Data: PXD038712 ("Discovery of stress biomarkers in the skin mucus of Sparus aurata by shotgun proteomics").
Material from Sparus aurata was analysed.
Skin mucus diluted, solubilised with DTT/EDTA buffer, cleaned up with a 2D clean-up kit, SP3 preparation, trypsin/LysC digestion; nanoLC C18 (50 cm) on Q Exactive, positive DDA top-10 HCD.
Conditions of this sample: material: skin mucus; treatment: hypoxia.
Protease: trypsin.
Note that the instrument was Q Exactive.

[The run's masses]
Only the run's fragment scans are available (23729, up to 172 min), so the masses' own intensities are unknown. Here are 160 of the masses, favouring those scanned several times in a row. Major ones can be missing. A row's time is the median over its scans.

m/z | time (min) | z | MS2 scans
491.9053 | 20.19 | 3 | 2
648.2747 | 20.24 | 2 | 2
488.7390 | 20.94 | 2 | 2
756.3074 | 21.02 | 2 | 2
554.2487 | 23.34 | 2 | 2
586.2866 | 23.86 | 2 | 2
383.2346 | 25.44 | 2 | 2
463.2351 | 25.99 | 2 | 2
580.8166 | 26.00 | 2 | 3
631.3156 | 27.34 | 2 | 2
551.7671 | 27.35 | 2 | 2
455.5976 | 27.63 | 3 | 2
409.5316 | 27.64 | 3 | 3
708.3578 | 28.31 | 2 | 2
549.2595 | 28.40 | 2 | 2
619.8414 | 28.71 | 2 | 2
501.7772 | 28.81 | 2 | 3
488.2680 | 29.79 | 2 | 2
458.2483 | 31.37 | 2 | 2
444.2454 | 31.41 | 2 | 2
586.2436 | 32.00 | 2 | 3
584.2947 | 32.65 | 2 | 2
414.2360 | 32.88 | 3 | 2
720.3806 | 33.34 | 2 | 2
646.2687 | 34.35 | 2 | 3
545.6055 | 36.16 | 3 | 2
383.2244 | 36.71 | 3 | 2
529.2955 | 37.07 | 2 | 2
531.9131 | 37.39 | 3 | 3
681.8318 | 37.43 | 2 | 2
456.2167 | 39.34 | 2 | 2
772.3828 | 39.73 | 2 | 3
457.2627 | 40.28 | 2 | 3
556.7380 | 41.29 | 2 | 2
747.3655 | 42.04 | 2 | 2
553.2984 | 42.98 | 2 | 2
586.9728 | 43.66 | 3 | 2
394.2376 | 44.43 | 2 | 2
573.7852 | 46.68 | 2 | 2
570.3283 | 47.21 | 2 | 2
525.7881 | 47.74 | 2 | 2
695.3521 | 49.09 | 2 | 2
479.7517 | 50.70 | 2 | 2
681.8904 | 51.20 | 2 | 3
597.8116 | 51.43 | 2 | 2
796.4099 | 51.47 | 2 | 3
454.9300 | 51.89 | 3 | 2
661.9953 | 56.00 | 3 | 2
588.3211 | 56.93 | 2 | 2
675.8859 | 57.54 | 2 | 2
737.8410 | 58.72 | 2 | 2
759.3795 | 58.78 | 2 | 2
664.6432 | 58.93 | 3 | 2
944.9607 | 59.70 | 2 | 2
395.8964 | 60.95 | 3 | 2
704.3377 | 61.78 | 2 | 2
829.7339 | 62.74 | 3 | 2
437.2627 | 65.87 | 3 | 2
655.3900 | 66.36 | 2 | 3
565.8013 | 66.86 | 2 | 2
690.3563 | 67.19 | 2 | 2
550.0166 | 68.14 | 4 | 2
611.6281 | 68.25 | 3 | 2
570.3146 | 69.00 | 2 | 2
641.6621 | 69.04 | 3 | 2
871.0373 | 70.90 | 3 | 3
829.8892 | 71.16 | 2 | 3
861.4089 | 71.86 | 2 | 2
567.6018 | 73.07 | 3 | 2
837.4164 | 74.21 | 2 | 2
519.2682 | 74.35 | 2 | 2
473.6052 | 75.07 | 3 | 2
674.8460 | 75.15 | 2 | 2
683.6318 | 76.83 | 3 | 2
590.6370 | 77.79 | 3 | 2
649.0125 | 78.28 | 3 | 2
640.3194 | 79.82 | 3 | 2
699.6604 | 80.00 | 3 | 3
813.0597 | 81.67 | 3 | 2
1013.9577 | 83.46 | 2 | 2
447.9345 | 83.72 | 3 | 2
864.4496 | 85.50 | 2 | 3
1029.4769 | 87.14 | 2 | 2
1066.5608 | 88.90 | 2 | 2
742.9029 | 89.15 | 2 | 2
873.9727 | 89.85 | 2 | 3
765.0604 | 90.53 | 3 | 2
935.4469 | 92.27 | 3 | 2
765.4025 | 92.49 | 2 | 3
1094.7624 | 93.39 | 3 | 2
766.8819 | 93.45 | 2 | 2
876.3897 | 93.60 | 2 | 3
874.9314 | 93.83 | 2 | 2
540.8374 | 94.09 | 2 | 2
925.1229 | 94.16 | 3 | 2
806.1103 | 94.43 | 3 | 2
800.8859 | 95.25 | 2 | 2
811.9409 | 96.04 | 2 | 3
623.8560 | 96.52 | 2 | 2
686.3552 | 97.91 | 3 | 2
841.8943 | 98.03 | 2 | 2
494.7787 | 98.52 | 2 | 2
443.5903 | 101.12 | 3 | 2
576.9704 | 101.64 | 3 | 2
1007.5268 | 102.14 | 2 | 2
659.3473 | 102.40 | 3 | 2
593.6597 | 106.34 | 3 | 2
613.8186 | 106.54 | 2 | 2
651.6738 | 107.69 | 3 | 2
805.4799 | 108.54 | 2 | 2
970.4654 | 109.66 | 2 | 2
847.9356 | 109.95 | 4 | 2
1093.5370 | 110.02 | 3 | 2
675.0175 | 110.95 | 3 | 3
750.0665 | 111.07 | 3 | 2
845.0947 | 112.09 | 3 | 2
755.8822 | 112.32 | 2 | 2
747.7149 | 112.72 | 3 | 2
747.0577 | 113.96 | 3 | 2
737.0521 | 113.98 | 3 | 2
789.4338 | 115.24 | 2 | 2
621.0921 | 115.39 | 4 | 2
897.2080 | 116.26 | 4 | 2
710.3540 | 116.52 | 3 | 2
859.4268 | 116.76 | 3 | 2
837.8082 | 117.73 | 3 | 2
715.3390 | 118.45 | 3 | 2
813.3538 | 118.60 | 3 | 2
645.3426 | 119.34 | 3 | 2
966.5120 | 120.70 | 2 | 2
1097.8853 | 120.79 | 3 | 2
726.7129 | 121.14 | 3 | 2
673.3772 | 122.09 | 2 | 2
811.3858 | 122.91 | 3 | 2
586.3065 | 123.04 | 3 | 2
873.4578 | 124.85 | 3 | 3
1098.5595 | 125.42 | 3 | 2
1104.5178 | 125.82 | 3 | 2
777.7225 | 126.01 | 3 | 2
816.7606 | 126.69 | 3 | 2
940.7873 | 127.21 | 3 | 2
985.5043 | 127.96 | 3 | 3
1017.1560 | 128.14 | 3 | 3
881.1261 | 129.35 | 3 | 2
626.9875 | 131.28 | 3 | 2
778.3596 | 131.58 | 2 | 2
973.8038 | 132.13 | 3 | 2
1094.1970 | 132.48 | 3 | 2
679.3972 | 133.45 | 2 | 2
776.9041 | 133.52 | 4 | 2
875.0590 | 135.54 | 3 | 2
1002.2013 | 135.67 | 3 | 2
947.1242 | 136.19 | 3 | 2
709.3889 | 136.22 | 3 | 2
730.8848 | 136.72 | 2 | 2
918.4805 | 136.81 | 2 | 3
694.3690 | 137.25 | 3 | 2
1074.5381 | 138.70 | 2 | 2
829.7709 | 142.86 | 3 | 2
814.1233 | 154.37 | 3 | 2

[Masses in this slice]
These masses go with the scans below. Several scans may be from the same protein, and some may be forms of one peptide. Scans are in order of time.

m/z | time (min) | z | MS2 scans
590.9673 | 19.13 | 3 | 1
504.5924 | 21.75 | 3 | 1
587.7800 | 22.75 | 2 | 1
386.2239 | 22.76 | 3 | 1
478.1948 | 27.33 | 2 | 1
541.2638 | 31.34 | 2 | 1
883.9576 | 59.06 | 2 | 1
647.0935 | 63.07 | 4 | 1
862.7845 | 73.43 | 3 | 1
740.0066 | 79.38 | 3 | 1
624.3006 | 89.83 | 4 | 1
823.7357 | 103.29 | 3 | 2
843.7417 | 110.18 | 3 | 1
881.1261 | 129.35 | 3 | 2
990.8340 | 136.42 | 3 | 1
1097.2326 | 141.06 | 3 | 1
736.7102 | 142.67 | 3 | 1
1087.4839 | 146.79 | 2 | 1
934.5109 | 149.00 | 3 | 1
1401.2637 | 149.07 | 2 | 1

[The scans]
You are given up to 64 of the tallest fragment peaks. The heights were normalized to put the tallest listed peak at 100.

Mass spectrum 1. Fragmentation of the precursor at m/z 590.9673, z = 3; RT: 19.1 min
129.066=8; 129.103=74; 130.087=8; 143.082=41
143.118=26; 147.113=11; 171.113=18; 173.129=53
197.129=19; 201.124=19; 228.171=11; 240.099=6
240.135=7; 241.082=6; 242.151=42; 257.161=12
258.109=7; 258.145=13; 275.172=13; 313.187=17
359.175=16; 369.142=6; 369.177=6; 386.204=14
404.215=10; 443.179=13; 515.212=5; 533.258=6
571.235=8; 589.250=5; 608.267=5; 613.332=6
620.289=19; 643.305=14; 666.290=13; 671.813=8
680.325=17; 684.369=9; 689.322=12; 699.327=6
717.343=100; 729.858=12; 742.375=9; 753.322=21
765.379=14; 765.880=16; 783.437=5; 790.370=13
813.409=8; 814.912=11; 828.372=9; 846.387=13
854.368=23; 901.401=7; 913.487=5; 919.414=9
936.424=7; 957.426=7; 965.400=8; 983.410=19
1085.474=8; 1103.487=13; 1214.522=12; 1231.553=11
Ranked matches:
  AAVAVKQEQEPSEEQK (confidence 99%)
Labelled peaks:
129.066=8 <none>; 129.103=74 <y1-H2O>; 130.087=8 <y1-NH3>; 143.082=41 <b2>
143.118=26 <internal AV-CO>; 147.113=11 <y1>; 171.113=18 <internal AV>; 173.129=53 <none>
197.129=19 <none>; 201.124=19 <none>; 228.171=11 <internal VK>; 240.099=6 <internal QE-H2O>
240.135=7 <none>; 241.082=6 <none>; 242.151=42 <b3>; 257.161=12 <y2-H2O>
258.109=7 <internal QE>; 258.145=13 <y2-NH3>; 275.172=13 <y2>; 313.187=17 <b4>
359.175=16 <y6 2+>; 369.142=6 <none>; 369.177=6 <none>; 386.204=14 <y3-H2O>
404.215=10 <y3>; 443.179=13 <internal EPSE>; 515.212=5 <internal QEQE>; 533.258=6 <y4>
571.235=8 <internal PSEEQ>; 589.250=5 <none>; 608.267=5 <none>; 613.332=6 <none>
620.289=19 <y5>; 643.305=14 <none>; 666.290=13 <none>; 671.813=8 <y11-NH3 2+>
680.325=17 <y11 2+>; 684.369=9 <none>; 689.322=12 <none>; 699.327=6 <y6-H2O>
717.343=100 <y6>; 729.858=12 <y12 2+>; 742.375=9 <none>; 753.322=21 <none>
765.379=14 <y13 2+>; 765.880=16 <y13 2+ 13C>; 783.437=5 <none>; 790.370=13 <none>
813.409=8 <none>; 814.912=11 <y14 2+>; 828.372=9 <y7-H2O>; 846.387=13 <y7>
854.368=23 <none>; 901.401=7 <none>; 913.487=5 <none>; 919.414=9 <none>
936.424=7 <none>; 957.426=7 <y8-NH3>; 965.400=8 <none>; 983.410=19 <none>
1085.474=8 <y9-H2O>; 1103.487=13 <y9>; 1214.522=12 <y10-NH3>; 1231.553=11 <y10>

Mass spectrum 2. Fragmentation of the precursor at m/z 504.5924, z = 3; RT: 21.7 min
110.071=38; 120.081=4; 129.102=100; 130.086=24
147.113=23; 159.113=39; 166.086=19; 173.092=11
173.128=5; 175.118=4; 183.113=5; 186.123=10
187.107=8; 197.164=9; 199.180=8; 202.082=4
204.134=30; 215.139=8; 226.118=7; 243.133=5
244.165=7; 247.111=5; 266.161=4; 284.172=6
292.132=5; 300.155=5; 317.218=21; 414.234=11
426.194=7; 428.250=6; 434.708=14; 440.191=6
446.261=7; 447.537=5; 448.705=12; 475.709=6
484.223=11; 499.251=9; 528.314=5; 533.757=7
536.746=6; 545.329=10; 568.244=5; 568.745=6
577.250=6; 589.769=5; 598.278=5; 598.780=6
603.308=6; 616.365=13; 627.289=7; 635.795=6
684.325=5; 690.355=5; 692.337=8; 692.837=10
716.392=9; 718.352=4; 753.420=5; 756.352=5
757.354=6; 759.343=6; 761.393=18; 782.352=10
Ranked matches:
  KLENC[Carbamidomethyl]NHAVELGK (confidence 99%)
Labelled peaks:
110.071=38 <imm(H)>; 120.081=4 <none>; 129.102=100 <y1-H2O>; 130.086=24 <y1-NH3>
147.113=23 <y1>; 159.113=39 <y3 2+>; 166.086=19 <none>; 173.092=11 <none>
173.128=5 <none>; 175.118=4 <none>; 183.113=5 <none>; 186.123=10 <y2-H2O>
187.107=8 <y2-NH3>; 197.164=9 <none>; 199.180=8 <none>; 202.082=4 <none>
204.134=30 <y2>; 215.139=8 <internal LE-CO>; 226.118=7 <none>; 243.133=5 <internal LE>
244.165=7 <none>; 247.111=5 <none>; 266.161=4 <none>; 284.172=6 <none>
292.132=5 <none>; 300.155=5 <internal AVE>; 317.218=21 <y3>; 414.234=11 <none>
426.194=7 <none>; 428.250=6 <y4-H2O>; 434.708=14 <none>; 440.191=6 <b7-NH3 2+>
446.261=7 <y4>; 447.537=5 <none>; 448.705=12 <b7 2+>; 475.709=6 <b8-NH3 2+>
484.223=11 <b8 2+>; 499.251=9 <none>; 528.314=5 <none>; 533.757=7 <b9 2+>
536.746=6 <none>; 545.329=10 <y5>; 568.244=5 <none>; 568.745=6 <none>
577.250=6 <none>; 589.769=5 <b10-NH3 2+>; 598.278=5 <b10 2+>; 598.780=6 <b10 2+ 13C>
603.308=6 <none>; 616.365=13 <y6>; 627.289=7 <b5-H2O>; 635.795=6 <y11 2+>
684.325=5 <none>; 690.355=5 <none>; 692.337=8 <y12 2+>; 692.837=10 <y12 2+ 13C>
716.392=9 <none>; 718.352=4 <none>; 753.420=5 <y7>; 756.352=5 <none>
757.354=6 <none>; 759.343=6 <b6>; 761.393=18 <none>; 782.352=10 <none>

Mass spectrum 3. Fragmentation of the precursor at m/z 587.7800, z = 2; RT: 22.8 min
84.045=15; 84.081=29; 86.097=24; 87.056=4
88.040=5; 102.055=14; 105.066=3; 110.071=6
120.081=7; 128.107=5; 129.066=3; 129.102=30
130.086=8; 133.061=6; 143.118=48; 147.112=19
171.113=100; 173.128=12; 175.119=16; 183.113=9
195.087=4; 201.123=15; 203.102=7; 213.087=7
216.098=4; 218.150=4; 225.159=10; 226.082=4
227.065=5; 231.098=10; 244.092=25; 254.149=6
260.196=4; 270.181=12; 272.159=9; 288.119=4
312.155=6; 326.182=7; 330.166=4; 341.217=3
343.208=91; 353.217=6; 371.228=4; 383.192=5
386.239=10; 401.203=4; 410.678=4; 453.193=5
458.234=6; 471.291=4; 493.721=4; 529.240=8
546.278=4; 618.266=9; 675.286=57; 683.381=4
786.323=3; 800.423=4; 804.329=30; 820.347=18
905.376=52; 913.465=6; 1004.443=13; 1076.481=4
Ranked matches:
  VAVTEGC[Carbamidomethyl]DPAR (confidence 99%)
Labelled peaks:
84.045=15 <imm(E-H2O)>; 84.081=29 <none>; 86.097=24 <none>; 87.056=4 <none>
88.040=5 <imm(D)>; 102.055=14 <imm(E)>; 105.066=3 <none>; 110.071=6 <none>
120.081=7 <none>; 128.107=5 <none>; 129.066=3 <none>; 129.102=30 <none>
130.086=8 <none>; 133.061=6 <none>; 143.118=48 <a2>; 147.112=19 <none>
171.113=100 <b2>; 173.128=12 <internal VT-CO>; 175.119=16 <y1>; 183.113=9 <internal VT-H2O>
195.087=4 <none>; 201.123=15 <internal VT>; 203.102=7 <internal TE-CO>; 213.087=7 <internal DP>
216.098=4 <none>; 218.150=4 <none>; 225.159=10 <none>; 226.082=4 <none>
227.065=5 <none>; 231.098=10 <internal TE>; 244.092=25 <none>; 254.149=6 <internal AVT-H2O>
260.196=4 <none>; 270.181=12 <b3>; 272.159=9 <internal AVT>; 288.119=4 <internal TEG>
312.155=6 <internal VTE-H2O>; 326.182=7 <y3-NH3>; 330.166=4 <internal VTE>; 341.217=3 <none>
343.208=91 <y3>; 353.217=6 <b4-H2O>; 371.228=4 <b4>; 383.192=5 <none>
386.239=10 <none>; 401.203=4 <internal AVTE>; 410.678=4 <none>; 453.193=5 <y8 2+>
458.234=6 <y4>; 471.291=4 <none>; 493.721=4 <y9-H2O 2+>; 529.240=8 <y10-H2O 2+>
546.278=4 <none>; 618.266=9 <y5>; 675.286=57 <y6>; 683.381=4 <none>
786.323=3 <y7-H2O>; 800.423=4 <none>; 804.329=30 <y7>; 820.347=18 <none>
905.376=52 <y8>; 913.465=6 <none>; 1004.443=13 <y9>; 1076.481=4 <none>

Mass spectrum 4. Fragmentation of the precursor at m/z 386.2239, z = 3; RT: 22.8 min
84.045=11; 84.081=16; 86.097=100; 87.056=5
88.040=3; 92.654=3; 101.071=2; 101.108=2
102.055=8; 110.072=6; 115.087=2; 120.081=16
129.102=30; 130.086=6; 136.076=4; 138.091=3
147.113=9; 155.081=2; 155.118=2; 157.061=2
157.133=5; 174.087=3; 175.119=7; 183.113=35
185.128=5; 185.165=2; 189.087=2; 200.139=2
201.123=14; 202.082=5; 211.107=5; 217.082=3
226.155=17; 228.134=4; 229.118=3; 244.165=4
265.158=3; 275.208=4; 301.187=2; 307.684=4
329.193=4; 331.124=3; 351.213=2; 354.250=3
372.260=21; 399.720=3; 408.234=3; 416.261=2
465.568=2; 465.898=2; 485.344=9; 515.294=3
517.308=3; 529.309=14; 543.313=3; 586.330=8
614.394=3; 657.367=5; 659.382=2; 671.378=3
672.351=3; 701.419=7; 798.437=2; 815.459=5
Ranked matches:
  EVINSEIPKK (confidence 99%)
Labelled peaks:
84.045=11 <imm(E-H2O)>; 84.081=16 <imm(K-NH3)>; 86.097=100 <imm(L/I)>; 87.056=5 <imm(N)>
88.040=3 <none>; 92.654=3 <none>; 101.071=2 <none>; 101.108=2 <imm(K)>
102.055=8 <a1>; 110.072=6 <none>; 115.087=2 <none>; 120.081=16 <none>
129.102=30 <y1-H2O>; 130.086=6 <y1-NH3>; 136.076=4 <none>; 138.091=3 <none>
147.113=9 <y1>; 155.081=2 <none>; 155.118=2 <none>; 157.061=2 <none>
157.133=5 <none>; 174.087=3 <internal NS-CO>; 175.119=7 <none>; 183.113=35 <none>
185.128=5 <none>; 185.165=2 <none>; 189.087=2 <internal SE-CO>; 200.139=2 <internal IN-CO>
201.123=14 <a2>; 202.082=5 <internal NS>; 211.107=5 <b2-H2O>; 217.082=3 <internal SE>
226.155=17 <internal PK>; 228.134=4 <internal IN>; 229.118=3 <b2>; 244.165=4 <none>
265.158=3 <none>; 275.208=4 <y2>; 301.187=2 <none>; 307.684=4 <none>
329.193=4 <none>; 331.124=3 <internal NSE>; 351.213=2 <y6 2+>; 354.250=3 <y3-H2O>
372.260=21 <y3>; 399.720=3 <y7-NH3 2+>; 408.234=3 <y7 2+>; 416.261=2 <none>
465.568=2 <none>; 465.898=2 <none>; 485.344=9 <y4>; 515.294=3 <none>
517.308=3 <none>; 529.309=14 <none>; 543.313=3 <none>; 586.330=8 <none>
614.394=3 <none>; 657.367=5 <none>; 659.382=2 <none>; 671.378=3 <none>
672.351=3 <none>; 701.419=7 <y6>; 798.437=2 <y7-NH3>; 815.459=5 <y7>

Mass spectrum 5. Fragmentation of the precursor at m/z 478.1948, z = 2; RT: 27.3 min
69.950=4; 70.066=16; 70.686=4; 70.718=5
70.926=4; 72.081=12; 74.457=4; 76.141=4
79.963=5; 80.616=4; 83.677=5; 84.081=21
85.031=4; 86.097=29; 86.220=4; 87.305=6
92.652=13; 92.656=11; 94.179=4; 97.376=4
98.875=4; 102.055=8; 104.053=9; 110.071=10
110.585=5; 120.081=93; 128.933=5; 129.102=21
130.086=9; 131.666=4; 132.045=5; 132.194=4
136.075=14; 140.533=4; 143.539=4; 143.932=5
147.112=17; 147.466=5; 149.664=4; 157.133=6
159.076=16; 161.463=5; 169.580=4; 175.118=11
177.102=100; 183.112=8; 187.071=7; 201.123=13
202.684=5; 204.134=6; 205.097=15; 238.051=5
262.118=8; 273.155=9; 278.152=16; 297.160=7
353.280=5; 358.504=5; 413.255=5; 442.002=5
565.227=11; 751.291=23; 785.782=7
Ranked matches:
  GFGEGDDMK (confidence 99%)
Labelled peaks:
69.950=4 <none>; 70.066=16 <none>; 70.686=4 <none>; 70.718=5 <none>
70.926=4 <none>; 72.081=12 <none>; 74.457=4 <none>; 76.141=4 <none>
79.963=5 <none>; 80.616=4 <none>; 83.677=5 <none>; 84.081=21 <imm(K-NH3)>
85.031=4 <none>; 86.097=29 <none>; 86.220=4 <none>; 87.305=6 <none>
92.652=13 <none>; 92.656=11 <none>; 94.179=4 <none>; 97.376=4 <none>
98.875=4 <none>; 102.055=8 <imm(E)>; 104.053=9 <imm(M)>; 110.071=10 <none>
110.585=5 <none>; 120.081=93 <imm(F)>; 128.933=5 <none>; 129.102=21 <y1-H2O>
130.086=9 <y1-NH3>; 131.666=4 <none>; 132.045=5 <none>; 132.194=4 <none>
136.075=14 <none>; 140.533=4 <none>; 143.539=4 <none>; 143.932=5 <none>
147.112=17 <y1>; 147.466=5 <none>; 149.664=4 <none>; 157.133=6 <none>
159.076=16 <internal GE-CO>; 161.463=5 <none>; 169.580=4 <none>; 175.118=11 <none>
177.102=100 <a2>; 183.112=8 <none>; 187.071=7 <internal GE>; 201.123=13 <none>
202.684=5 <none>; 204.134=6 <none>; 205.097=15 <b2>; 238.051=5 <none>
262.118=8 <b3>; 273.155=9 <none>; 278.152=16 <y2>; 297.160=7 <none>
353.280=5 <none>; 358.504=5 <none>; 413.255=5 <none>; 442.002=5 <none>
565.227=11 <y5>; 751.291=23 <y7>; 785.782=7 <none>

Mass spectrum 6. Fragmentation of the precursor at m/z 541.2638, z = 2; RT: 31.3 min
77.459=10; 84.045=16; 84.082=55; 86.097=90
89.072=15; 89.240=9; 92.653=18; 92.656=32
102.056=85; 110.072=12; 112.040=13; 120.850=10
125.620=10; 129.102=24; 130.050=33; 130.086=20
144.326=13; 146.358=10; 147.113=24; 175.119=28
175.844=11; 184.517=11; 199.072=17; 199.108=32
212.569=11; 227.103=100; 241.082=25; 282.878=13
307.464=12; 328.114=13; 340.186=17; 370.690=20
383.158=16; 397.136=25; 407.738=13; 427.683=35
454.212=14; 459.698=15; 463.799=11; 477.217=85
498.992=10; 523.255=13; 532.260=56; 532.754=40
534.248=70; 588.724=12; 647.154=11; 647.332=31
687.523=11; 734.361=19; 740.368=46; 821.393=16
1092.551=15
Ranked matches: no confident match

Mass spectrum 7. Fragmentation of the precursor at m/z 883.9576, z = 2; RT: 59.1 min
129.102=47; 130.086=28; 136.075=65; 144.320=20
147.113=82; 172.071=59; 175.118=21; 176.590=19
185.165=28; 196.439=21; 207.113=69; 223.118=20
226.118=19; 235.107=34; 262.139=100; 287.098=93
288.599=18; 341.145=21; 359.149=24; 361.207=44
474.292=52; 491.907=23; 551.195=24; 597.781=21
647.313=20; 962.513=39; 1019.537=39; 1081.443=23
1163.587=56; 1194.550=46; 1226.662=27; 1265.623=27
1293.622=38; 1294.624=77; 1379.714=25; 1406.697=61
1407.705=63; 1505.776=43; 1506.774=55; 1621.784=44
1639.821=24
Ranked matches:
  AYESFQRPSAGVLVDK (confidence 90%)
Labelled peaks:
129.102=47 <y1-H2O>; 130.086=28 <y1-NH3>; 136.075=65 <imm(Y)>; 144.320=20 <none>
147.113=82 <y1>; 172.071=59 <none>; 175.118=21 <none>; 176.590=19 <none>
185.165=28 <none>; 196.439=21 <none>; 207.113=69 <a2>; 223.118=20 <none>
226.118=19 <none>; 235.107=34 <b2>; 262.139=100 <y2>; 287.098=93 <none>
288.599=18 <none>; 341.145=21 <none>; 359.149=24 <none>; 361.207=44 <y3>
474.292=52 <y4>; 491.907=23 <none>; 551.195=24 <none>; 597.781=21 <b11 2+>
647.313=20 <b12 2+>; 962.513=39 <none>; 1019.537=39 <none>; 1081.443=23 <none>
1163.587=56 <none>; 1194.550=46 <b11>; 1226.662=27 <none>; 1265.623=27 <a12>
1293.622=38 <b12>; 1294.624=77 <none>; 1379.714=25 <none>; 1406.697=61 <b13>
1407.705=63 <b13 13C>; 1505.776=43 <b14>; 1506.774=55 <b14 13C>; 1621.784=44 <none>
1639.821=24 <none>

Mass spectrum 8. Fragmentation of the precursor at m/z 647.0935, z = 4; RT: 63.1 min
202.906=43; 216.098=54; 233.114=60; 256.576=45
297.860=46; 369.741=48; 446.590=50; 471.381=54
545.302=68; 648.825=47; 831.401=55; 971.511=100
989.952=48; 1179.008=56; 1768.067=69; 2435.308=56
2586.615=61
Ranked matches:
  STVDLKPDTQVDRLNTASVSPSVR (confidence 60%)
  other (confidence 40%)
Labelled peaks:
202.906=43 <none>; 216.098=54 <none>; 233.114=60 <none>; 256.576=45 <none>
297.860=46 <none>; 369.741=48 <none>; 446.590=50 <none>; 471.381=54 <none>
545.302=68 <y5>; 648.825=47 <none>; 831.401=55 <none>; 971.511=100 <b18 2+>
989.952=48 <none>; 1179.008=56 <none>; 1768.067=69 <none>; 2435.308=56 <none>
2586.615=61 <none>

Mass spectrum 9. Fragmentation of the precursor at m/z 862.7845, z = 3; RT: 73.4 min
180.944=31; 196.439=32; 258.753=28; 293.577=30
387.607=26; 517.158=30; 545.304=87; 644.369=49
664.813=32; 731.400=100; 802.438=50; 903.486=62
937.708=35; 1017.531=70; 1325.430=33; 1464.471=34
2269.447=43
Ranked matches:
  STVDLKPDTQVDRLN[Deamidated]TASVSPSVR (confidence 25%)
  STVDLKPDTQ[Deamidated]VDRLNTASVSPSVR (confidence 20%)
  STVDLKPDTQVDRLNTASVSPSVR via the M+1 peak (confidence 10%)
  other (confidence 45%)
The 1 Da shift has two readings: isotope or deamidation.
Labelled peaks (top candidate):
180.944=31 <none>; 196.439=32 <none>; 258.753=28 <none>; 293.577=30 <none>
387.607=26 <none>; 517.158=30 <none>; 545.304=87 <y5>; 644.369=49 <b6>
664.813=32 <none>; 731.400=100 <y7>; 802.438=50 <y8>; 903.486=62 <y9>
937.708=35 <none>; 1017.531=70 <none>; 1325.430=33 <none>; 1464.471=34 <none>
2269.447=43 <none>

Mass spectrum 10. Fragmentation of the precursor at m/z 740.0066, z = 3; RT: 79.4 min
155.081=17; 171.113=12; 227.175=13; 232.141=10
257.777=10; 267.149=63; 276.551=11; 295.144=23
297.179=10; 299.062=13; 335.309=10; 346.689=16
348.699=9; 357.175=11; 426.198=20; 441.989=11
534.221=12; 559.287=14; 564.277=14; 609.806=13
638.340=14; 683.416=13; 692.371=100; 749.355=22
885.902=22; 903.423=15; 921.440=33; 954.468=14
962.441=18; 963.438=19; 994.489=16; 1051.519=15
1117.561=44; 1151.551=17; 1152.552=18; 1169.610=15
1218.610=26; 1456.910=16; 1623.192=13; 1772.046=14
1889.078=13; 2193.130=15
Ranked matches:
  FFGPGSEYDTPVNN[Deamidated]PYREK (confidence 75%)
  FFGPGSEYDTPVN[Deamidated]NPYREK (confidence 10%)
Positional isomers that this scan does not fully resolve.
Labelled peaks (top candidate):
155.081=17 <internal GP>; 171.113=12 <none>; 227.175=13 <none>; 232.141=10 <none>
257.777=10 <none>; 267.149=63 <a2>; 276.551=11 <none>; 295.144=23 <b2>
297.179=10 <none>; 299.062=13 <none>; 335.309=10 <none>; 346.689=16 <y5 2+>
348.699=9 <none>; 357.175=11 <none>; 426.198=20 <internal PVNN[Deamidated]>; 441.989=11 <none>
534.221=12 <internal PGSEY>; 559.287=14 <y9 2+>; 564.277=14 <none>; 609.806=13 <y10 2+>
638.340=14 <none>; 683.416=13 <none>; 692.371=100 <y5>; 749.355=22 <none>
885.902=22 <none>; 903.423=15 <y7-H2O>; 921.440=33 <y7>; 954.468=14 <none>
962.441=18 <y17 2+>; 963.438=19 <none>; 994.489=16 <none>; 1051.519=15 <none>
1117.561=44 <y9>; 1151.551=17 <none>; 1152.552=18 <none>; 1169.610=15 <none>
1218.610=26 <y10>; 1456.910=16 <none>; 1623.192=13 <none>; 1772.046=14 <none>
1889.078=13 <none>; 2193.130=15 <none>

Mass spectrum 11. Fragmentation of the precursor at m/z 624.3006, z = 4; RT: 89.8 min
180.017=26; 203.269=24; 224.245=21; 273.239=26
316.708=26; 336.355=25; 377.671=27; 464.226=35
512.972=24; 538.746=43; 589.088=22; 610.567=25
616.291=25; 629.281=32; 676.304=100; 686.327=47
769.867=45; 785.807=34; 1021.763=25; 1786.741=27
Ranked matches:
  ANIRDNHDGTYLVSYVPDMTGR (confidence 60%)
  other (confidence 40%)
Labelled peaks:
180.017=26 <none>; 203.269=24 <none>; 224.245=21 <none>; 273.239=26 <none>
316.708=26 <none>; 336.355=25 <none>; 377.671=27 <none>; 464.226=35 <y4>
512.972=24 <none>; 538.746=43 <b10-H2O 2+>; 589.088=22 <none>; 610.567=25 <none>
616.291=25 <none>; 629.281=32 <b11 2+>; 676.304=100 <y6>; 686.327=47 <none>
769.867=45 <b14-H2O 2+>; 785.807=34 <none>; 1021.763=25 <none>; 1786.741=27 <none>

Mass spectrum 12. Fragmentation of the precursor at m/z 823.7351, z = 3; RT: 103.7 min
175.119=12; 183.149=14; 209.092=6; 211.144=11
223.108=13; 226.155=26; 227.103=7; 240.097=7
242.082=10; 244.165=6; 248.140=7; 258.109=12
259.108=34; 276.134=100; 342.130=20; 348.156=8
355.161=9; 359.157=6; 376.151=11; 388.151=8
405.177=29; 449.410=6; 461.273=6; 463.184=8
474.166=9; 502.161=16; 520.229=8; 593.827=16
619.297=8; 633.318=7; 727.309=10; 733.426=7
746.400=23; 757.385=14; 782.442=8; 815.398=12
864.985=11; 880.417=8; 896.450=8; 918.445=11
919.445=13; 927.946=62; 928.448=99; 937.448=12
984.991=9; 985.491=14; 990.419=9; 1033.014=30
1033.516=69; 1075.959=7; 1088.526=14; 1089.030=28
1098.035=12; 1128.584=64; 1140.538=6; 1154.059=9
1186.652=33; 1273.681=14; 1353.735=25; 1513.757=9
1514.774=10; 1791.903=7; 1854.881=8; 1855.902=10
Ranked matches:
  FQEPLPEDC[Carbamidomethyl]PKPLGDLINAC[Carbamidomethyl]R (confidence 99%)
Labelled peaks:
175.119=12 <y1>; 183.149=14 <internal PL-CO>; 209.092=6 <internal EP-H2O>; 211.144=11 <internal PL>
223.108=13 <none>; 226.155=26 <internal PK>; 227.103=7 <internal EP>; 240.097=7 <internal QE-H2O>
242.082=10 <none>; 244.165=6 <none>; 248.140=7 <a2>; 258.109=12 <internal QE>
259.108=34 <b2-NH3>; 276.134=100 <b2>; 342.130=20 <internal PED>; 348.156=8 <none>
355.161=9 <internal QEP>; 359.157=6 <none>; 376.151=11 <none>; 388.151=8 <b3-NH3>
405.177=29 <b3>; 449.410=6 <none>; 461.273=6 <none>; 463.184=8 <none>
474.166=9 <none>; 502.161=16 <internal PEDC[Carbamidomethyl]>; 520.229=8 <y4>; 593.827=16 <none>
619.297=8 <none>; 633.318=7 <y5>; 727.309=10 <internal PEDC[Carbamidomethyl]PK>; 733.426=7 <none>
746.400=23 <y6>; 757.385=14 <y13 2+>; 782.442=8 <none>; 815.398=12 <none>
864.985=11 <none>; 880.417=8 <none>; 896.450=8 <none>; 918.445=11 <y8>
919.445=13 <none>; 927.946=62 <y16 2+>; 928.448=99 <y16 2+ 13C>; 937.448=12 <none>
984.991=9 <none>; 985.491=14 <none>; 990.419=9 <none>; 1033.014=30 <y18 2+>
1033.516=69 <y18 2+ 13C>; 1075.959=7 <none>; 1088.526=14 <y19-H2O 2+>; 1089.030=28 <y19-NH3 2+>
1098.035=12 <none>; 1128.584=64 <y10>; 1140.538=6 <none>; 1154.059=9 <none>
1186.652=33 <none>; 1273.681=14 <none>; 1353.735=25 <y12>; 1513.757=9 <y13>
1514.774=10 <none>; 1791.903=7 <none>; 1854.881=8 <y16>; 1855.902=10 <none>

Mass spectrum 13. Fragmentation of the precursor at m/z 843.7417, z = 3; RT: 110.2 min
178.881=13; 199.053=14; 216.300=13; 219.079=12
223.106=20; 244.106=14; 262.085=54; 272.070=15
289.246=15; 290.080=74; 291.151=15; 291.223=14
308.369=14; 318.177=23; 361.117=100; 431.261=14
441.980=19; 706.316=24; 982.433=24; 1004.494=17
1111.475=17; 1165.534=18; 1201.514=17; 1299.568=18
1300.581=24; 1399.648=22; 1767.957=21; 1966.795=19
Ranked matches:
  ISYSNPVRQPLYEFEDC[Carbamidomethyl]LGGGK (confidence 60%)
  other (confidence 40%)
Labelled peaks:
178.881=13 <none>; 199.053=14 <none>; 216.300=13 <none>; 219.079=12 <none>
223.106=20 <none>; 244.106=14 <none>; 262.085=54 <none>; 272.070=15 <none>
289.246=15 <none>; 290.080=74 <none>; 291.151=15 <none>; 291.223=14 <none>
308.369=14 <none>; 318.177=23 <y4>; 361.117=100 <none>; 431.261=14 <y5>
441.980=19 <none>; 706.316=24 <y7>; 982.433=24 <y9>; 1004.494=17 <none>
1111.475=17 <y10>; 1165.534=18 <none>; 1201.514=17 <none>; 1299.568=18 <none>
1300.581=24 <none>; 1399.648=22 <none>; 1767.957=21 <none>; 1966.795=19 <none>
Further peaks fit a co-eluting peptide: C[Carbamidomethyl]EAFGWNTYVVDGHDVEELC[Carbamidomethyl]K, 3+, precursor 843.37. Ions: b2 290.080, b3 361.117, y10 1201.514, y11 1300.581, y12 1399.648

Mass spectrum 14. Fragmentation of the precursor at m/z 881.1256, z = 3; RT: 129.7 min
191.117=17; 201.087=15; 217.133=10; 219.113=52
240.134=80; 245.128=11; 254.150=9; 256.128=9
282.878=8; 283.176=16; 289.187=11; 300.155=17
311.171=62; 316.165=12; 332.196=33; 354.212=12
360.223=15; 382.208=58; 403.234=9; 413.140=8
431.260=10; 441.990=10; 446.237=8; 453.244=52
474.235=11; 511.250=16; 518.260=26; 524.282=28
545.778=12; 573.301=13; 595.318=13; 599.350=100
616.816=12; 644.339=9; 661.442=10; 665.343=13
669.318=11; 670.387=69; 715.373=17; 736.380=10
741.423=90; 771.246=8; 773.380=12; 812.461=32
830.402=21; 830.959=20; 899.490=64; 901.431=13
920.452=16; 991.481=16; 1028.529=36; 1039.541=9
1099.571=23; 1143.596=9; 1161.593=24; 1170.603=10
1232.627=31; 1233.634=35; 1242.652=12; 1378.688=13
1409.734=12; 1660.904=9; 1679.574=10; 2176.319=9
Ranked matches:
  AFLADPSAFAVAAPAAAAESAAAPAAAAAK (confidence 99%)
Labelled peaks:
191.117=17 <a2>; 201.087=15 <internal AE>; 217.133=10 <none>; 219.113=52 <b2>
240.134=80 <internal AAP>; 245.128=11 <none>; 254.150=9 <none>; 256.128=9 <internal PSA>
282.878=8 <none>; 283.176=16 <none>; 289.187=11 <y3>; 300.155=17 <internal LAD>
311.171=62 <internal AAPA>; 316.165=12 <none>; 332.196=33 <b3>; 354.212=12 <none>
360.223=15 <y4>; 382.208=58 <internal PAAAA>; 403.234=9 <b4>; 413.140=8 <none>
431.260=10 <y5>; 441.990=10 <none>; 446.237=8 <none>; 453.244=52 <internal PAAAAA>
474.235=11 <internal PSAFA>; 511.250=16 <internal PAAAAE>; 518.260=26 <b5>; 524.282=28 <none>
545.778=12 <none>; 573.301=13 <internal PSAFAV>; 595.318=13 <none>; 599.350=100 <y7>
616.816=12 <none>; 644.339=9 <none>; 661.442=10 <none>; 665.343=13 <none>
669.318=11 <none>; 670.387=69 <y8>; 715.373=17 <none>; 736.380=10 <none>
741.423=90 <y9>; 771.246=8 <none>; 773.380=12 <b8>; 812.461=32 <y10>
830.402=21 <none>; 830.959=20 <none>; 899.490=64 <y11>; 901.431=13 <none>
920.452=16 <b9>; 991.481=16 <b10>; 1028.529=36 <y12>; 1039.541=9 <none>
1099.571=23 <y13>; 1143.596=9 <none>; 1161.593=24 <b12>; 1170.603=10 <y14>
1232.627=31 <b13>; 1233.634=35 <b13 13C>; 1242.652=12 <none>; 1378.688=13 <none>
1409.734=12 <y17>; 1660.904=9 <none>; 1679.574=10 <none>; 2176.319=9 <none>

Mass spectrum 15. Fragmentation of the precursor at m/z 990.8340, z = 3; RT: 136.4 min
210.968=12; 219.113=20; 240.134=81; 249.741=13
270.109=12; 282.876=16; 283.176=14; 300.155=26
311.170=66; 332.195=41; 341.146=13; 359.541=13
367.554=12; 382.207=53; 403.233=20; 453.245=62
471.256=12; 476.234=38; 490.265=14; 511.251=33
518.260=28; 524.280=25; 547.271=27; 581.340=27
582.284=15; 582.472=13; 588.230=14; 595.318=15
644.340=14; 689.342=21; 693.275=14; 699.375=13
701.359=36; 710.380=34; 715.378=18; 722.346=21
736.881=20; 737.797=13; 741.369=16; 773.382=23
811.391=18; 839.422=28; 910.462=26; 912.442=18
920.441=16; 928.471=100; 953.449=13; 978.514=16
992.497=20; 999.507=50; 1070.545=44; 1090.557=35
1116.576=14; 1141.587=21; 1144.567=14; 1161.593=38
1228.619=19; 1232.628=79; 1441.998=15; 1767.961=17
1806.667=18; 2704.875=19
Compared with scan 14, the neutral mass is about 329.13 Da heavier. Recurring here: that scan's b2, b3, b4, b5, b8, b9, b12 and b13. Shifted by that mass: that scan's y4 to 689.342 (y7 here), y7 to 928.471 (y10 here), y8 to 999.507 (y11 here), y9 to 1070.545 (y12 here), y10 to 1141.587 (y13 here).
Ranked matches:
  AFLADPSAFAVAAPAAAAESAAAPAAAAAKEEA (confidence 99%)
Labelled peaks:
210.968=12 <none>; 219.113=20 <b2>; 240.134=81 <internal AAP>; 249.741=13 <none>
270.109=12 <none>; 282.876=16 <none>; 283.176=14 <none>; 300.155=26 <internal LAD>
311.170=66 <internal AAPA>; 332.195=41 <b3>; 341.146=13 <none>; 359.541=13 <none>
367.554=12 <none>; 382.207=53 <internal PAAAA>; 403.233=20 <b4>; 453.245=62 <internal PAAAAA>
471.256=12 <none>; 476.234=38 <y4>; 490.265=14 <a5>; 511.251=33 <internal PAAAAE>
518.260=28 <b5>; 524.280=25 <none>; 547.271=27 <y5>; 581.340=27 <none>
582.284=15 <none>; 582.472=13 <none>; 588.230=14 <none>; 595.318=15 <none>
644.340=14 <none>; 689.342=21 <y7>; 693.275=14 <none>; 699.375=13 <none>
701.359=36 <none>; 710.380=34 <none>; 715.378=18 <none>; 722.346=21 <none>
736.881=20 <none>; 737.797=13 <none>; 741.369=16 <y17-H2O 2+>; 773.382=23 <b8>
811.391=18 <none>; 839.422=28 <none>; 910.462=26 <y10-H2O>; 912.442=18 <none>
920.441=16 <b9>; 928.471=100 <y10>; 953.449=13 <none>; 978.514=16 <none>
992.497=20 <none>; 999.507=50 <y11>; 1070.545=44 <y12>; 1090.557=35 <b11>
1116.576=14 <none>; 1141.587=21 <y13>; 1144.567=14 <none>; 1161.593=38 <b12>
1228.619=19 <y14>; 1232.628=79 <b13>; 1441.998=15 <none>; 1767.961=17 <none>
1806.667=18 <none>; 2704.875=19 <none>

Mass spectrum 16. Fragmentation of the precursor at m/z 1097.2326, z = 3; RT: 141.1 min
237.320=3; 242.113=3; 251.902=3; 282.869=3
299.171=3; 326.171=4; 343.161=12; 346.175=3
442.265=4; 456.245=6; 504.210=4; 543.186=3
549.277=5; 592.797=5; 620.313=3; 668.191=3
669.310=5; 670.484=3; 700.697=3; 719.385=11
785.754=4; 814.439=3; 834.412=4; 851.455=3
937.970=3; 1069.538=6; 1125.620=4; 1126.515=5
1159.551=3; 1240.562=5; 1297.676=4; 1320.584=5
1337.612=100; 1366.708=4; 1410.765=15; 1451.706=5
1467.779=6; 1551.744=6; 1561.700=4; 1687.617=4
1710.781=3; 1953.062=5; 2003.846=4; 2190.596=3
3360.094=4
Ranked matches:
  NVELTQEDVRLLGLSATLPNYEDVATC[Carbamidomethyl]LR (confidence 99%)
Labelled peaks:
237.320=3 <none>; 242.113=3 <none>; 251.902=3 <none>; 282.869=3 <none>
299.171=3 <none>; 326.171=4 <none>; 343.161=12 <b3>; 346.175=3 <none>
442.265=4 <none>; 456.245=6 <b4>; 504.210=4 <internal PNYE>; 543.186=3 <none>
549.277=5 <y4>; 592.797=5 <b10 2+>; 620.313=3 <y5>; 668.191=3 <none>
669.310=5 <y11 2+>; 670.484=3 <none>; 700.697=3 <none>; 719.385=11 <y6>
785.754=4 <none>; 814.439=3 <none>; 834.412=4 <y7>; 851.455=3 <none>
937.970=3 <none>; 1069.538=6 <none>; 1125.620=4 <none>; 1126.515=5 <y9>
1159.551=3 <none>; 1240.562=5 <y10>; 1297.676=4 <b11>; 1320.584=5 <y11-NH3>
1337.612=100 <y11>; 1366.708=4 <none>; 1410.765=15 <b12>; 1451.706=5 <none>
1467.779=6 <b13>; 1551.744=6 <y13>; 1561.700=4 <none>; 1687.617=4 <none>
1710.781=3 <none>; 1953.062=5 <b18>; 2003.846=4 <none>; 2190.596=3 <none>
3360.094=4 <none>

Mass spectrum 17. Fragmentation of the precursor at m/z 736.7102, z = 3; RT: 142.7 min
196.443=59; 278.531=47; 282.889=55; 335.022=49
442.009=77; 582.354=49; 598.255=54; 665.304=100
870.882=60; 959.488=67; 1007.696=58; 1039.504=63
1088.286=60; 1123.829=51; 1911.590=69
Ranked matches:
  YPVPEPYLPLNFINSTGMR (confidence 50%)
  YPVPEPYLPINFINSTGMR (confidence 5%)
  other (confidence 45%)
Leucine and isoleucine cannot be told apart here.
Labelled peaks (top candidate):
196.443=59 <none>; 278.531=47 <none>; 282.889=55 <none>; 335.022=49 <none>
442.009=77 <none>; 582.354=49 <none>; 598.255=54 <none>; 665.304=100 <y6>
870.882=60 <none>; 959.488=67 <b8>; 1007.696=58 <none>; 1039.504=63 <y9>
1088.286=60 <none>; 1123.829=51 <none>; 1911.590=69 <none>

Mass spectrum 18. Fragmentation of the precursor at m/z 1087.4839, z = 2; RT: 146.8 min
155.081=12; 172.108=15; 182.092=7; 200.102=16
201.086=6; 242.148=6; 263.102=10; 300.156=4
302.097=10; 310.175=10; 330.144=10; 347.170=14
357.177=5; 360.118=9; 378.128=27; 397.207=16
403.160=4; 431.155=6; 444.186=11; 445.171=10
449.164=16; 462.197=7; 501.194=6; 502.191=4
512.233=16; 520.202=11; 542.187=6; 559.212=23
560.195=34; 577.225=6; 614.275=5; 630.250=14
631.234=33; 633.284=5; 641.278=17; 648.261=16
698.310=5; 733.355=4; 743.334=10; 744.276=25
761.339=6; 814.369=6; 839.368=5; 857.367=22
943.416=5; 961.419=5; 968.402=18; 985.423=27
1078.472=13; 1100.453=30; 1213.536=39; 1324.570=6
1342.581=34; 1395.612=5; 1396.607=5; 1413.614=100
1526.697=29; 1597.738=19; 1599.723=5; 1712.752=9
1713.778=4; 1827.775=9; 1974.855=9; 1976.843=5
Ranked matches:
  QAFDDAIAELDQLCEDSYK (confidence 99%)
Labelled peaks:
155.081=12 <none>; 172.108=15 <a2>; 182.092=7 <b2-H2O>; 200.102=16 <b2>
201.086=6 <internal AE>; 242.148=6 <internal QL>; 263.102=10 <internal FD>; 300.156=4 <internal DAI>
302.097=10 <internal DDA>; 310.175=10 <y2>; 330.144=10 <b3-NH3>; 347.170=14 <b3>
357.177=5 <internal LDQ>; 360.118=9 <none>; 378.128=27 <internal FDD>; 397.207=16 <y3>
403.160=4 <none>; 431.155=6 <none>; 444.186=11 <b4-H2O>; 445.171=10 <b4-NH3>
449.164=16 <internal AFDD>; 462.197=7 <b4>; 501.194=6 <none>; 502.191=4 <none>
512.233=16 <y4>; 520.202=11 <none>; 542.187=6 <none>; 559.212=23 <b5-H2O>
560.195=34 <b5-NH3>; 577.225=6 <b5>; 614.275=5 <none>; 630.250=14 <b6-H2O>
631.234=33 <b6-NH3>; 633.284=5 <none>; 641.278=17 <y5>; 648.261=16 <b6>
698.310=5 <y12-H2O 2+>; 733.355=4 <none>; 743.334=10 <b7-H2O>; 744.276=25 <y6>
761.339=6 <b7>; 814.369=6 <b8-H2O>; 839.368=5 <none>; 857.367=22 <y7>
943.416=5 <b9-H2O>; 961.419=5 <b9>; 968.402=18 <y8-NH3>; 985.423=27 <y8>
1078.472=13 <precursor-H2O 2+>; 1100.453=30 <y9>; 1213.536=39 <y10>; 1324.570=6 <y11-H2O>
1342.581=34 <y11>; 1395.612=5 <y12-H2O>; 1396.607=5 <y12-H2O 13C>; 1413.614=100 <y12>
1526.697=29 <y13>; 1597.738=19 <y14>; 1599.723=5 <none>; 1712.752=9 <y15>
1713.778=4 <none>; 1827.775=9 <y16>; 1974.855=9 <y17>; 1976.843=5 <none>

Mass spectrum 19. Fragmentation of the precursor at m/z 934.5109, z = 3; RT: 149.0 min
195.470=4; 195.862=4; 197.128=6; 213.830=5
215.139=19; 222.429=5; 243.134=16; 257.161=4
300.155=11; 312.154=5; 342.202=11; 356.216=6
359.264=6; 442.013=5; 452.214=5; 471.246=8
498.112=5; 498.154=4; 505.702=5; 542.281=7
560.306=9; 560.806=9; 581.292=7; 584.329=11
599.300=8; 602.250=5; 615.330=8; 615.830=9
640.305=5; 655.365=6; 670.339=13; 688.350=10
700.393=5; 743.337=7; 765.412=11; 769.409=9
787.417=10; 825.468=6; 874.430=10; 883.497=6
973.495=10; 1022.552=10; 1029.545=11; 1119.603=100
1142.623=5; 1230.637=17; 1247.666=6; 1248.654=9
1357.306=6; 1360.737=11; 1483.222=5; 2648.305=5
Ranked matches:
  EISSSLAVLELIDAIQPGSINYELVK (confidence 90%)
Labelled peaks:
195.470=4 <none>; 195.862=4 <none>; 197.128=6 <none>; 213.830=5 <none>
215.139=19 <a2>; 222.429=5 <none>; 243.134=16 <b2>; 257.161=4 <none>
300.155=11 <internal IDA>; 312.154=5 <b3-H2O>; 342.202=11 <internal VLE>; 356.216=6 <internal LEL>
359.264=6 <y3>; 442.013=5 <none>; 452.214=5 <none>; 471.246=8 <internal ELID>
498.112=5 <none>; 498.154=4 <none>; 505.702=5 <none>; 542.281=7 <none>
560.306=9 <y10 2+>; 560.806=9 <y10 2+ 13C>; 581.292=7 <none>; 584.329=11 <none>
599.300=8 <b6-H2O>; 602.250=5 <none>; 615.330=8 <y11-H2O 2+>; 615.830=9 <y11-H2O 2+ 13C>
640.305=5 <none>; 655.365=6 <none>; 670.339=13 <b7-H2O>; 688.350=10 <b7>
700.393=5 <none>; 743.337=7 <none>; 765.412=11 <y6>; 769.409=9 <b8-H2O>
787.417=10 <b8>; 825.468=6 <none>; 874.430=10 <none>; 883.497=6 <none>
973.495=10 <none>; 1022.552=10 <y9>; 1029.545=11 <b10>; 1119.603=100 <y10>
1142.623=5 <b11>; 1230.637=17 <y11-NH3>; 1247.666=6 <y11>; 1248.654=9 <none>
1357.306=6 <none>; 1360.737=11 <y12>; 1483.222=5 <none>; 2648.305=5 <none>

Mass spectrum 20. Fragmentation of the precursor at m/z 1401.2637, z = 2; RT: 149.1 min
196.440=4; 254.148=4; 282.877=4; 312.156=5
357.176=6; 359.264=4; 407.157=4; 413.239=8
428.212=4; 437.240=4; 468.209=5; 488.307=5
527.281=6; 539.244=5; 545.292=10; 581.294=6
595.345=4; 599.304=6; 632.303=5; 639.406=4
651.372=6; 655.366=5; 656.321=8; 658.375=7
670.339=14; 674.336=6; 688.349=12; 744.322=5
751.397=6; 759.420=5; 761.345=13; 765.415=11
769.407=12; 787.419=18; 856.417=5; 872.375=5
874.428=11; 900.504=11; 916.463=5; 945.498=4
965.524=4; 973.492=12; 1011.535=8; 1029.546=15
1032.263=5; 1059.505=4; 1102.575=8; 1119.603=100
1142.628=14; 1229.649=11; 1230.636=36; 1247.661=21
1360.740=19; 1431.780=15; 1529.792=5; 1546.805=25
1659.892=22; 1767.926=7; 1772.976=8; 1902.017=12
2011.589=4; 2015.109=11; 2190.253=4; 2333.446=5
The same neutral mass as scan 19, in a different charge state and at about the same time. Recurring here: that scan's b8, b10, b11, y3, y6, y10, y11 and y12.
Ranked matches:
  EISSSLAVLELIDAIQPGSINYELVK (confidence 99%)
Labelled peaks:
196.440=4 <none>; 254.148=4 <none>; 282.877=4 <none>; 312.156=5 <b3-H2O>
357.176=6 <none>; 359.264=4 <y3>; 407.157=4 <internal NYE>; 413.239=8 <internal AVLE>
428.212=4 <internal DAIQ>; 437.240=4 <none>; 468.209=5 <none>; 488.307=5 <y4>
527.281=6 <none>; 539.244=5 <none>; 545.292=10 <none>; 581.294=6 <none>
595.345=4 <none>; 599.304=6 <b6-H2O>; 632.303=5 <internal PGSINY>; 639.406=4 <none>
651.372=6 <y5>; 655.366=5 <none>; 656.321=8 <none>; 658.375=7 <none>
670.339=14 <b7-H2O>; 674.336=6 <none>; 688.349=12 <b7>; 744.322=5 <none>
751.397=6 <none>; 759.420=5 <a8>; 761.345=13 <none>; 765.415=11 <y6>
769.407=12 <b8-H2O>; 787.419=18 <b8>; 856.417=5 <none>; 872.375=5 <none>
874.428=11 <none>; 900.504=11 <b9>; 916.463=5 <none>; 945.498=4 <none>
965.524=4 <y8>; 973.492=12 <none>; 1011.535=8 <b10-H2O>; 1029.546=15 <b10>
1032.263=5 <none>; 1059.505=4 <none>; 1102.575=8 <y10-NH3>; 1119.603=100 <y10>
1142.628=14 <b11>; 1229.649=11 <y11-H2O>; 1230.636=36 <y11-NH3>; 1247.661=21 <y11>
1360.740=19 <y12>; 1431.780=15 <y13>; 1529.792=5 <y14-NH3>; 1546.805=25 <y14>
1659.892=22 <y15>; 1767.926=7 <none>; 1772.976=8 <y16>; 1902.017=12 <y17>
2011.589=4 <none>; 2015.109=11 <y18>; 2190.253=4 <none>; 2333.446=5 <none>

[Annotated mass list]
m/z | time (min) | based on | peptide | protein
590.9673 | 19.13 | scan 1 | AAVAVKQEQEPSEEQK | TXNDC5
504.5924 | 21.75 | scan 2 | KLENC[Carbamidomethyl]NHAVELGK | PLS3
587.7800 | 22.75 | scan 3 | VAVTEGC[Carbamidomethyl]DPAR | flna
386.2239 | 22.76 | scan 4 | EVINSEIPKK | Complement C3-like (A0A671YQN5)
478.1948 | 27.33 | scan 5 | GFGEGDDMK | PLS3
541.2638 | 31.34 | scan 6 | unassigned | -
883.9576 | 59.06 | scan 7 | AYESFQRPSAGVLVDK | a variant or close relative of MLKL
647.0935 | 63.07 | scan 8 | STVDLKPDTQVDRLNTASVSPSVR (uncertain) | Proteoglycan 4-like (A0A671XEP0), if the peptide is right
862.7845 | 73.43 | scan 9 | STVDLKPDTQVDRLN[Deamidated]TASVSPSVR (only a guess) | Proteoglycan 4-like (A0A671XEP0), if the peptide is right
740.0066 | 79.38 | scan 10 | FFGPGSEYDTPVNN[Deamidated]PYREK (site uncertain) | selenoj
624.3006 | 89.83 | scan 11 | ANIRDNHDGTYLVSYVPDMTGR (uncertain) | flna, if the peptide is right
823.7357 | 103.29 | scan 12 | FQEPLPEDC[Carbamidomethyl]PKPLGDLINAC[Carbamidomethyl]R | MLKL
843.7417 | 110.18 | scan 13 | ISYSNPVRQPLYEFEDC[Carbamidomethyl]LGGGK (uncertain) | ATG7, if the peptide is right
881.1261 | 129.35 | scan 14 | AFLADPSAFAVAAPAAAAESAAAPAAAAAK | RPLP0
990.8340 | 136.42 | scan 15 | AFLADPSAFAVAAPAAAAESAAAPAAAAAKEEA | RPLP0
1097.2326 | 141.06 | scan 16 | NVELTQEDVRLLGLSATLPNYEDVATC[Carbamidomethyl]LR | SNRNP200
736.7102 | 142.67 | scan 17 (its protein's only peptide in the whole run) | YPVPEPYLPLNFINSTGMR (uncertain) | Trans-1,2-dihydrobenzene-1,2-diol dehydrogenase (A0A671VNL1), if the peptide is right (rests on one peptide)
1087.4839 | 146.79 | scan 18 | QAFDDAIAELDQLCEDSYK | ywhaq
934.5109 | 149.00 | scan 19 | EISSSLAVLELIDAIQPGSINYELVK | PLS3
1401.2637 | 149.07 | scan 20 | EISSSLAVLELIDAIQPGSINYELVK | PLS3

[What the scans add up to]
- Scans 2, 5, 19 and 20: 3 peptides of Plastin-3 (PLS3, A0A671X3K8). These scans cover residues 323-331, 455-467 and 544-569 of its 627 residues.
- Scans 7 and 12: 2 peptides of Mixed lineage kinase domain like pseudokinase (MLKL, A0A671U353) or of its close relatives.
- Scans 14 and 15: 2 peptides of 60S acidic ribosomal protein P0 (RPLP0, A0A671TJZ8). These scans cover residues 267-299 of its 316 residues.